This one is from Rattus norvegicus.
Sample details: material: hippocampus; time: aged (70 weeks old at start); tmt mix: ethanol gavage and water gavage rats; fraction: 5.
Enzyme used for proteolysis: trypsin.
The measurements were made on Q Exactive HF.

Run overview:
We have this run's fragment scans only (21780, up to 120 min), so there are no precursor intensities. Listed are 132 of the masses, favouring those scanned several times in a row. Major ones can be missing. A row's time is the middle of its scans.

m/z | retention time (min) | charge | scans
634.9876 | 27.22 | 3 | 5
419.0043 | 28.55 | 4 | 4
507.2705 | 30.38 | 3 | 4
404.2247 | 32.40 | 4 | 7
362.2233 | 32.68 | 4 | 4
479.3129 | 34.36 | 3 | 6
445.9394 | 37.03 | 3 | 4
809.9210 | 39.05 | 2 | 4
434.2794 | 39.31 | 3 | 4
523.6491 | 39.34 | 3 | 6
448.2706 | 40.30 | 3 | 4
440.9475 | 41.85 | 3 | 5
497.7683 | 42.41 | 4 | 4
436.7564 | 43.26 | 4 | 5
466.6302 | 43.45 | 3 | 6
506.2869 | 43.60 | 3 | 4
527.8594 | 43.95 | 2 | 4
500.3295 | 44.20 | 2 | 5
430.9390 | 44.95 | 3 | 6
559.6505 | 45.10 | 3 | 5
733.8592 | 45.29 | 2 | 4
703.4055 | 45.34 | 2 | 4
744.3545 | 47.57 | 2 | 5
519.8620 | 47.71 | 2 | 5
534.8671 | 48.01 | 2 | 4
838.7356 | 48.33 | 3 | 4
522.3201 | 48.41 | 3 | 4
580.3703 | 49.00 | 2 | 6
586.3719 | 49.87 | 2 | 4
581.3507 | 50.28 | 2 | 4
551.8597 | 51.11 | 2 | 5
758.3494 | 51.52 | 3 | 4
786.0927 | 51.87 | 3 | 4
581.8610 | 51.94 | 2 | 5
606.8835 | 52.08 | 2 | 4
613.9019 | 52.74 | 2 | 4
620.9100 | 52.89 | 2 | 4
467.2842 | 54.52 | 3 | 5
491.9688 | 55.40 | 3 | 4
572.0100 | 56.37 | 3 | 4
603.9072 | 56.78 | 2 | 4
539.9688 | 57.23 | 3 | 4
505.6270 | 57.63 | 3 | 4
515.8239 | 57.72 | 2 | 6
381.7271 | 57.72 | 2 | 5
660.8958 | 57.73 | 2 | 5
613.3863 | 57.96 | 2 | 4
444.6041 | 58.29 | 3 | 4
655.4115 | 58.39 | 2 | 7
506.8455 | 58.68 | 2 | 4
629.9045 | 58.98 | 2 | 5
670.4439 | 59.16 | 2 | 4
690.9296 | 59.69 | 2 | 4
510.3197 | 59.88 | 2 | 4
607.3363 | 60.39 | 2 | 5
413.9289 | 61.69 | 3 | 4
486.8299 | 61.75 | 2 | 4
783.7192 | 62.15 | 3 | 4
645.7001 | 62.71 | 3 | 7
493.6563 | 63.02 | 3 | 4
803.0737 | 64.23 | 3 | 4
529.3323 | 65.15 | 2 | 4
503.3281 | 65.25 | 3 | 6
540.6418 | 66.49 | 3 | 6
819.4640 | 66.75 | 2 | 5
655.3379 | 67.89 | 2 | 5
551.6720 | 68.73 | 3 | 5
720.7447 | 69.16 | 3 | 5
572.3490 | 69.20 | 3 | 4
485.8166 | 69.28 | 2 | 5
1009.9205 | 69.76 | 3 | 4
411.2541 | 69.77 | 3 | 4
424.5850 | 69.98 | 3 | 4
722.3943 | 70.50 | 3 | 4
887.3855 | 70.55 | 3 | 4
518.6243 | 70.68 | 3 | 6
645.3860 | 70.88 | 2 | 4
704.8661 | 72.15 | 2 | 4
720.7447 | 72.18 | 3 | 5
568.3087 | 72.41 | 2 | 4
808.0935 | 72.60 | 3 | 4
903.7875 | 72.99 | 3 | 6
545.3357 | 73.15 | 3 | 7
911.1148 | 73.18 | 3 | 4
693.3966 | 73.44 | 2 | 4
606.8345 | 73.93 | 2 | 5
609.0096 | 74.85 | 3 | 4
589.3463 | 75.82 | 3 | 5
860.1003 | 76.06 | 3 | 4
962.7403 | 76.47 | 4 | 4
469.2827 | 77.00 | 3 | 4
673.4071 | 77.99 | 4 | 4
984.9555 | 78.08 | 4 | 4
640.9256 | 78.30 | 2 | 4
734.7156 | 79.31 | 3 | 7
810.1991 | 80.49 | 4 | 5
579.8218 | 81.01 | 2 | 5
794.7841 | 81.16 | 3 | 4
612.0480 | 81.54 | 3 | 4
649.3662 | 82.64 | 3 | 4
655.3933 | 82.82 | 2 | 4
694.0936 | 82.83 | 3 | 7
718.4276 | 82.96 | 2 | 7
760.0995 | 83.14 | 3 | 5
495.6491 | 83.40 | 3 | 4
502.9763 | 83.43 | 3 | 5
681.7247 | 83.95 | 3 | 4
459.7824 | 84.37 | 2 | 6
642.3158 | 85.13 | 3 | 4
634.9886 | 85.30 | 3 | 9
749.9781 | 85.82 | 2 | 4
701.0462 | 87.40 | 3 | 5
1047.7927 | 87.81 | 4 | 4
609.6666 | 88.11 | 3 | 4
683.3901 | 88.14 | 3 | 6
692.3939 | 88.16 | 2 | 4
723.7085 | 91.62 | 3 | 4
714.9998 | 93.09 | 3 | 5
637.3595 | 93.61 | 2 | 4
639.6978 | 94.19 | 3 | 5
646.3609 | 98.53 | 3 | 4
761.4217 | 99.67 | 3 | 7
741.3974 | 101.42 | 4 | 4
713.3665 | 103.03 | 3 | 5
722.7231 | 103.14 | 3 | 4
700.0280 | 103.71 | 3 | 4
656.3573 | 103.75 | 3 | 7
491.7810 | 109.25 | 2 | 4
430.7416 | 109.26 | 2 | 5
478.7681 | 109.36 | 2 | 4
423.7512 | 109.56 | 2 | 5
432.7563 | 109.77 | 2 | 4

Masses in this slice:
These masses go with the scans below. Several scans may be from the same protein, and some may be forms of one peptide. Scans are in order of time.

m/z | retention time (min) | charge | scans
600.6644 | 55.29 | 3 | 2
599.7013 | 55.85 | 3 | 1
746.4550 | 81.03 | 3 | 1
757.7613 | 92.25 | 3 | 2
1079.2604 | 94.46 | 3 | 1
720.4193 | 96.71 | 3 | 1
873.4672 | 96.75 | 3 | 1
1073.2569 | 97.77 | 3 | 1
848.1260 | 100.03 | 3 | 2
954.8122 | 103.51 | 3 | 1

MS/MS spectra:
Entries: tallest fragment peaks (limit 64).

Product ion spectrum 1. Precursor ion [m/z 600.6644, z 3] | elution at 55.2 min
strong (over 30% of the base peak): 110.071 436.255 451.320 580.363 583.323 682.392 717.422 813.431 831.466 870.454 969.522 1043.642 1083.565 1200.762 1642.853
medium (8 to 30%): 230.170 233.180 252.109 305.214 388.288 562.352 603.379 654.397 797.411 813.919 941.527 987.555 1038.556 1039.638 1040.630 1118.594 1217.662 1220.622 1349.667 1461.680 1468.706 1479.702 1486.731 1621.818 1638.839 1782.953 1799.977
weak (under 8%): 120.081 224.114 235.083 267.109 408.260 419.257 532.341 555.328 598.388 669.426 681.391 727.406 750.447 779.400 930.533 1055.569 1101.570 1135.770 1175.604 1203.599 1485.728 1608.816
Peptide matches:
1. [+304.2071]-MFVMGVNHEK[+304.2071] (prob. 0.99)
Annotated peaks: 451.320 y1, 580.363 y2, 717.422 y3, 831.466 y4, 930.533 y5, 987.555 y6, 1118.594 y7, 1217.662 y8, 436.255 b1, 583.323 b2, 682.392 b3, 813.431 b4, 870.454 b5, 969.522 b6, 1083.565 b7, 1220.622 b8, 1349.667 b9, 562.352 y2-H2O, 1101.570 y7-NH3, 1203.599 b8-NH3, 408.260 a1, 555.328 a2, 654.397 a3, 941.527 a6, 1055.569 a7, 1799.977 parent, 224.114 int(NH-CO), 252.109 int(NH), 267.109 int(HE), 110.071 immonium H, 120.081 immonium F, 305.214 cleaved tag

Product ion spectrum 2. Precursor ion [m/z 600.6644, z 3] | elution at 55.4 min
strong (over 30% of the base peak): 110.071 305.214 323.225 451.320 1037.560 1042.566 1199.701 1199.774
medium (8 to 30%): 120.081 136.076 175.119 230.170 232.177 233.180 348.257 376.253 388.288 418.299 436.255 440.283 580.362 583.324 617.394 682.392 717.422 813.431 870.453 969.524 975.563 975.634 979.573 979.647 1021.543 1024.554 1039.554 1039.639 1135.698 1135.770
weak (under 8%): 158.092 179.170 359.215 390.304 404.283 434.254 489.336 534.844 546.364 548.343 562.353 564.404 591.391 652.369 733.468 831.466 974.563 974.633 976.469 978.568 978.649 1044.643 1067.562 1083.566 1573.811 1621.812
Same precursor as scan 1 and at about the same time. The peaks in common include scan 1's b4, b5, b6, b7, y1, y2, y3 and y4.
Peptide matches:
1. [+304.2071]-MFVMGVNHEK[+304.2071] (prob. 0.99)
Annotated peaks: 451.320 y1, 580.362 y2, 717.422 y3, 359.215 y3²⁺, 831.466 y4, 436.255 b1, 583.324 b2, 682.392 b3, 813.431 b4, 870.453 b5, 969.524 b6, 1083.566 b7, 562.353 y2-H2O, 110.071 immonium H, 120.081 immonium F, 305.214 cleaved tag

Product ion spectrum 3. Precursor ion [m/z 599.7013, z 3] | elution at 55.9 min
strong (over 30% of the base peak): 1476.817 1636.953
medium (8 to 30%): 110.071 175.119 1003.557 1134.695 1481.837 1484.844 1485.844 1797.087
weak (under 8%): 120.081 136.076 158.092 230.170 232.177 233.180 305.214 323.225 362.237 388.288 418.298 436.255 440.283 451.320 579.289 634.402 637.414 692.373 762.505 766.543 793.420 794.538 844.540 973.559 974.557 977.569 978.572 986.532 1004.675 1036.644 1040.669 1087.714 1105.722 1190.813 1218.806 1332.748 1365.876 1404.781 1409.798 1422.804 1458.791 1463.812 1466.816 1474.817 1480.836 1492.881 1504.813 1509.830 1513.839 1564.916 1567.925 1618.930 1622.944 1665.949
Peptide matches:
1. [+304.2071]-GK[+304.2071]PITIFQER (prob. 0.99)
Annotated peaks: 175.119 y1, 579.289 y4, 692.373 y5, 793.420 y6, 1003.557 y8, 362.237 b1, 794.538 b2, 1004.675 b4, 1105.722 b5, 1218.806 b6, 1365.876 b7, 158.092 y1-NH3, 986.532 y8-NH3, 1087.714 b5-H2O, 766.543 a2, 1190.813 a6, 1797.087 parent, 120.081 immonium F, 305.214 cleaved tag

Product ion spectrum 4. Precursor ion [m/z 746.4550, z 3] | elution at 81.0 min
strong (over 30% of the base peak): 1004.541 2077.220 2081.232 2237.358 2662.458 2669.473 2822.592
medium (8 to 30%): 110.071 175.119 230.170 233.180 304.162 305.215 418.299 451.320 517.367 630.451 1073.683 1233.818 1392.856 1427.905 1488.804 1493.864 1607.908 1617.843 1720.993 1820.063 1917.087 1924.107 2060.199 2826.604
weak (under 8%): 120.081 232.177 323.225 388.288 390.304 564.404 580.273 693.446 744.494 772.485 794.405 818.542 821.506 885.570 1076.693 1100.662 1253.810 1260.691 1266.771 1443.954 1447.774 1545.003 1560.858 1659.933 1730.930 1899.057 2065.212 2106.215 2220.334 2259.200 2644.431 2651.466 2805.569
Peptide matches:
1. [+304.2071]-LVINGK[+304.2071]PITIFQ[+0.9840]ER (prob. 0.98)
Annotated peaks: 175.119 y1, 304.162 y2, 580.273 y4, 794.405 y6, 1004.541 y8, 1493.864 y10, 1607.908 y11, 1720.993 y12, 1820.063 y13, 418.299 b1, 517.367 b2, 630.451 b3, 744.494 b4, 1233.818 b6, 1443.954 b8, 1545.003 b9, 390.304 a1, 2237.358 parent, 120.081 immonium F, 305.215 cleaved tag

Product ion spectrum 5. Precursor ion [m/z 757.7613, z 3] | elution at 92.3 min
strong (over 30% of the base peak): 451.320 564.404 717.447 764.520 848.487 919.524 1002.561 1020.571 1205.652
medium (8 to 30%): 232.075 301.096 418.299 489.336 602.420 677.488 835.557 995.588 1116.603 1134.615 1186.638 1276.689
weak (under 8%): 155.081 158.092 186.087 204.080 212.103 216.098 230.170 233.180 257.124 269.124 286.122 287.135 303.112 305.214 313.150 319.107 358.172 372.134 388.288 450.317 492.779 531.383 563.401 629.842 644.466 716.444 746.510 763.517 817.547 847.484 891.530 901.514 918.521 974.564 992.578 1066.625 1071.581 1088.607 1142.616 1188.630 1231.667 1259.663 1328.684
Peptide matches:
1. [+304.2071]-LALDMATNAAC[+57.0215]ASLLK[+304.2071] (prob. 0.99)
Annotated peaks: 451.320 y1, 564.404 y2, 677.488 y3, 764.520 y4, 835.557 y5, 995.588 y6, 1066.625 y7, 418.299 b1, 489.336 b2, 602.420 b3, 717.447 b4, 848.487 b5, 919.524 b6, 1020.571 b7, 1134.615 b8, 1205.652 b9, 1276.689 b10, 746.510 y4-H2O, 817.547 y5-H2O, 901.514 b6-H2O, 1002.561 b7-H2O, 1116.603 b8-H2O, 1188.630 b9-NH3, 1259.663 b10-NH3, 891.530 a6, 992.578 a7, 158.092 int(NA-CO), 186.087 int(NA), 204.080 int(AC[+57.0215]-CO), 216.098 int(TN), 232.075 int(AC[+57.0215]), 257.124 int(NAA), 269.124 int(ATN-H2O), 287.135 int(ATN), 301.096 int(C[+57.0215]AS-H2O), 303.112 int(AAC[+57.0215]), 319.107 int(C[+57.0215]AS), 358.172 int(ATNA), 305.214 cleaved tag

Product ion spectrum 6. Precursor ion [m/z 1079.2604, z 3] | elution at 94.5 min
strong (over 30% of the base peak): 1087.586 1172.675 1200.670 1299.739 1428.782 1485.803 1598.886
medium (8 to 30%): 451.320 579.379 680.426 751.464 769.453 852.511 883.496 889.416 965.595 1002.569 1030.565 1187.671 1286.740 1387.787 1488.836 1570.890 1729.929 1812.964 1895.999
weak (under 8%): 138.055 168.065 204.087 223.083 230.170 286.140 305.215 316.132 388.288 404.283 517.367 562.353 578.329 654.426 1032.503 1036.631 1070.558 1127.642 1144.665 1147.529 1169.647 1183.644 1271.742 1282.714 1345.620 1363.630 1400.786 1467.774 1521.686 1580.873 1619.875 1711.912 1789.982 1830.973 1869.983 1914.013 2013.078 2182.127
Peptide matches:
1. [+304.2071]-VIHDNFGIVEGLMTTVHTITATQK[+304.2071] isolated at M+2 (prob. 0.90)
Annotated peaks: 451.320 y1, 579.379 y2, 680.426 y3, 751.464 y4, 852.511 y5, 965.595 y6, 404.283 b1, 517.367 b2, 654.426 b3, 769.453 b4, 883.496 b5, 1030.565 b6, 1087.586 b7, 1200.670 b8, 1299.739 b9, 1428.782 b10, 1485.803 b11, 1598.886 b12, 1729.929 b13, 1830.973 b14, 562.353 y2-NH3, 1070.558 b7-NH3, 1183.644 b8-NH3, 1282.714 b9-NH3, 1580.873 b12-H2O, 1711.912 b13-H2O, 1812.964 b14-H2O, 1914.013 b15-H2O, 2013.078 b16-H2O, 1002.569 a6, 1172.675 a8, 1271.742 a9, 1400.786 a10, 1570.890 a12, 286.140 int(VEG), 305.215 cleaved tag

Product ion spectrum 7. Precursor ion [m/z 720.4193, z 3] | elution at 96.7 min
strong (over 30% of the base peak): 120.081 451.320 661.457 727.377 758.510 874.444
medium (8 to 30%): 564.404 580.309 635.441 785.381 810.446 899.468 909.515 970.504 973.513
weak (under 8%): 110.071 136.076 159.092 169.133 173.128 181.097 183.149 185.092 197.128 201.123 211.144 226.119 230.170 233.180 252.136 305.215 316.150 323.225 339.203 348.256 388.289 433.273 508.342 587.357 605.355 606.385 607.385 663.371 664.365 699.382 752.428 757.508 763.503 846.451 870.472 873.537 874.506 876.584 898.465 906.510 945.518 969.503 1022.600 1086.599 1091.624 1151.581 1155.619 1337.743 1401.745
Peptide matches:
1. [+304.2071]-QM[+15.9949]FFVISLDPPIK[+304.2071] (prob. 0.99)
Annotated peaks: 451.320 y1, 564.404 y2, 661.457 y3, 758.510 y4, 873.537 y5, 433.273 b1, 580.309 b2, 727.377 b3, 874.444 b4, 973.513 b5, 1086.599 b6, 1401.745 b9, 810.446 b4-CH4SO, 909.515 b5-CH4SO, 1022.600 b6-CH4SO, 1155.619 b7-H2O, 1337.743 b9-CH4SO, 699.382 a3, 846.451 a4, 945.518 a5, 173.128 int(IS-CO), 183.149 int(PI-CO), 201.123 int(IS), 211.144 int(PI), 316.150 int(SLD), 120.081 immonium F, 305.215 cleaved tag

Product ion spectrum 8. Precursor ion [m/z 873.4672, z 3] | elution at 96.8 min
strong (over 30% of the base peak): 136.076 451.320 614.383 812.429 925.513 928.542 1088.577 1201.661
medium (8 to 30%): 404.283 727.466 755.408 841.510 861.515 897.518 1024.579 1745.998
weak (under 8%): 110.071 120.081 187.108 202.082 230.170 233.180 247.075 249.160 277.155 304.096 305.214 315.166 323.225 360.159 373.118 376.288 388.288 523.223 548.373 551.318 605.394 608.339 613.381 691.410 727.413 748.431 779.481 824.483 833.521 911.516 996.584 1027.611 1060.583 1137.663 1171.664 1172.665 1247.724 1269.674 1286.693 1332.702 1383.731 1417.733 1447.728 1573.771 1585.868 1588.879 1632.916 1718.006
Peptide matches:
1. [+304.2071]-VM[+15.9949]GFGLYLMDGSVSNIYK[+304.2071] (prob. 0.99)
Annotated peaks: 451.320 y1, 614.383 y2, 727.466 y3, 841.510 y4, 928.542 y5, 1027.611 y6, 1171.664 y8, 1286.693 y9, 1417.733 y10, 404.283 b1, 551.318 b2, 608.339 b3, 755.408 b4, 812.429 b5, 925.513 b6, 1088.577 b7, 1201.661 b8, 1332.702 b9, 1447.728 b10, 824.483 y4-NH3, 911.516 y5-NH3, 1269.674 y9-NH3, 691.410 b4-CH4SO, 748.431 b5-CH4SO, 861.515 b6-CH4SO, 1024.579 b7-CH4SO, 1137.663 b8-CH4SO, 1383.731 b10-CH4SO, 1573.771 b12-H2O, 376.288 a1, 727.413 a4, 897.518 a6, 1060.583 a7, 187.108 int(SV), 202.082 int(SN), 247.075 int(MD), 249.160 int(LY-CO), 277.155 int(LY), 304.096 int(MDG), 315.166 int(SNI), 360.159 int(LMD), 523.223 int(YLMD), 120.081 immonium F, 136.076 immonium Y, 305.214 cleaved tag, 1172.665 y8 13C

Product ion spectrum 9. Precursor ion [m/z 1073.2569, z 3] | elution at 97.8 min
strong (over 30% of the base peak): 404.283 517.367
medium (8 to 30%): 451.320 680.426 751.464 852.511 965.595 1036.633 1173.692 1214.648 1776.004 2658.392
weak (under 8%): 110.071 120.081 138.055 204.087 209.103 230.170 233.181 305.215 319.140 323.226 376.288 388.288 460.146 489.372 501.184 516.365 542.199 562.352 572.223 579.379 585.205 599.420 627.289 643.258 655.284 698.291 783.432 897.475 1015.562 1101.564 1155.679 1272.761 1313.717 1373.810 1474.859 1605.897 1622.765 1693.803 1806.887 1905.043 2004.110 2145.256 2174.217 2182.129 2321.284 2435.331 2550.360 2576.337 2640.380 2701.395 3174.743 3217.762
Peptide matches:
1. [+304.2071]-VIHENFGIVEGLMTTVHAITATQK[+304.2071] (prob. 0.90)
Annotated peaks: 451.320 y1, 579.379 y2, 680.426 y3, 751.464 y4, 852.511 y5, 965.595 y6, 1036.633 y7, 1173.692 y8, 1272.761 y9, 1373.810 y10, 1474.859 y11, 1605.897 y12, 1776.004 y14, 1905.043 y15, 2004.110 y16, 2174.217 y18, 2321.284 y19, 2435.331 y20, 404.283 b1, 517.367 b2, 562.352 y2-NH3, 1155.679 y8-H2O, 376.288 a1, 489.372 a2, 209.103 int(HA), 319.140 int(NFG), 110.071 immonium H, 120.081 immonium F, 305.215 cleaved tag

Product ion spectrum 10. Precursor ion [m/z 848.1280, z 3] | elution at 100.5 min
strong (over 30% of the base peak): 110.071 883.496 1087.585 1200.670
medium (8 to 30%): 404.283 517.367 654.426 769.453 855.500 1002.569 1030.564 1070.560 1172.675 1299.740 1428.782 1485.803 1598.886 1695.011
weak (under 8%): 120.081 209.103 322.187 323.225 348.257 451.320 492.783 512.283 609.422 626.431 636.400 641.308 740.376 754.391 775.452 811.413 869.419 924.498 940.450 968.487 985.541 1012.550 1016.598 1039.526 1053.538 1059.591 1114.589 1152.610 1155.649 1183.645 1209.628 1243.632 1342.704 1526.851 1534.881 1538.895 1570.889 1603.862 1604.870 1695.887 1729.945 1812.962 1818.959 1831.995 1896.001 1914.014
Peptide matches:
1. [+304.2071]-VIHDNFGIVEGLMTTVHAITA (prob. 0.99)
Annotated peaks: 512.283 y5, 1114.589 y11, 1243.632 y12, 1342.704 y13, 404.283 b1, 517.367 b2, 654.426 b3, 769.453 b4, 883.496 b5, 1030.564 b6, 1087.585 b7, 1200.670 b8, 1299.740 b9, 1428.782 b10, 1485.803 b11, 1598.886 b12, 1012.550 b6-H2O, 1070.560 b7-NH3, 1183.645 b8-NH3, 1812.962 b14-H2O, 1914.014 b15-H2O, 626.431 a3, 855.500 a5, 1002.569 a6, 1059.591 a7, 1172.675 a8, 1570.889 a12, 209.103 int(HA), 322.187 int(HAI), 110.071 immonium H, 120.081 immonium F

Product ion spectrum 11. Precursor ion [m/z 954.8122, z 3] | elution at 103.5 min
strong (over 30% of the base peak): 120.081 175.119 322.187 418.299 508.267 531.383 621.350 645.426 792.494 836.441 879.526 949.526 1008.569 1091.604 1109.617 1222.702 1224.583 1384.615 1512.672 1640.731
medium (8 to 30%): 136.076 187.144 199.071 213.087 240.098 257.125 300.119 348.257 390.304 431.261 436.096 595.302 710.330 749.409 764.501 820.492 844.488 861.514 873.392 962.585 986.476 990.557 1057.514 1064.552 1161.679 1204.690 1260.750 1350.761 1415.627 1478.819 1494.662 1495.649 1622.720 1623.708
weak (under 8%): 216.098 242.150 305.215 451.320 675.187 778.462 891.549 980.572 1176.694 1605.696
Peptide matches:
1. [+304.2071]-LINFSETLQQC[+57.0215]C[+57.0215]DLSQLWFR (prob. 0.99)
Annotated peaks: 175.119 y1, 322.187 y2, 508.267 y3, 621.350 y4, 749.409 y5, 836.441 y6, 949.526 y7, 1064.552 y8, 1224.583 y9, 1384.615 y10, 1512.672 y11, 1640.731 y12, 418.299 b1, 531.383 b2, 645.426 b3, 792.494 b4, 879.526 b5, 1008.569 b6, 1109.617 b7, 1222.702 b8, 1350.761 b9, 1478.819 b10, 1494.662 y11-H2O, 1495.649 y11-NH3, 1622.720 y12-H2O, 1623.708 y12-NH3, 861.514 b5-H2O, 990.557 b6-H2O, 1091.604 b7-H2O, 1204.690 b8-H2O, 390.304 a1, 764.501 a4, 980.572 a6, 216.098 int(SQ), 242.150 int(LQ), 257.125 int(QQ), 436.096 int(C[+57.0215]C[+57.0215]D), 120.081 immonium F, 305.215 cleaved tag

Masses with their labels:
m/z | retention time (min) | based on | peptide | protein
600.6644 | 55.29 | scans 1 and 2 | [+304.2071]-MFVMGVNHEK[+304.2071] | Gapdh
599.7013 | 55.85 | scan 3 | [+304.2071]-GK[+304.2071]PITIFQER | Gapdh
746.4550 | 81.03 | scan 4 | [+304.2071]-LVINGK[+304.2071]PITIFQ[+0.9840]ER | Gapdh
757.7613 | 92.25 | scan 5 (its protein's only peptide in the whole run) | [+304.2071]-LALDMATNAAC[+57.0215]ASLLK[+304.2071] | Ostf1 (rests on one peptide)
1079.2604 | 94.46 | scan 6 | [+304.2071]-VIHDNFGIVEGLMTTVHTITATQK[+304.2071] isolated at M+2 | -
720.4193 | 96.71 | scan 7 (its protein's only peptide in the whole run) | [+304.2071]-QM[+15.9949]FFVISLDPPIK[+304.2071] | Ssrp1 (rests on one peptide)
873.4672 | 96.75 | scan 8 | [+304.2071]-VM[+15.9949]GFGLYLMDGSVSNIYK[+304.2071] | a variant or close relative of Cyfip2
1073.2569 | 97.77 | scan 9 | [+304.2071]-VIHENFGIVEGLMTTVHAITATQK[+304.2071] | a variant or close relative of Gapdh
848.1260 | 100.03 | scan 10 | [+304.2071]-VIHDNFGIVEGLMTTVHAITA | Gapdh
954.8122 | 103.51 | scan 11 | [+304.2071]-LINFSETLQQC[+57.0215]C[+57.0215]DLSQLWFR | a variant or close relative of Cyfip2

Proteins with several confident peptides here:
- Scans 1, 2, 3, 4, 9 and 10: 5 peptides of Glyceraldehyde-3-phosphate dehydrogenase (Gapdh, P04797) or of its close relatives.
- Scans 8 and 11: 2 peptides of Cytoplasmic FMR1-interacting protein (Cyfip2, A0A0G2JT63) or of its close relatives.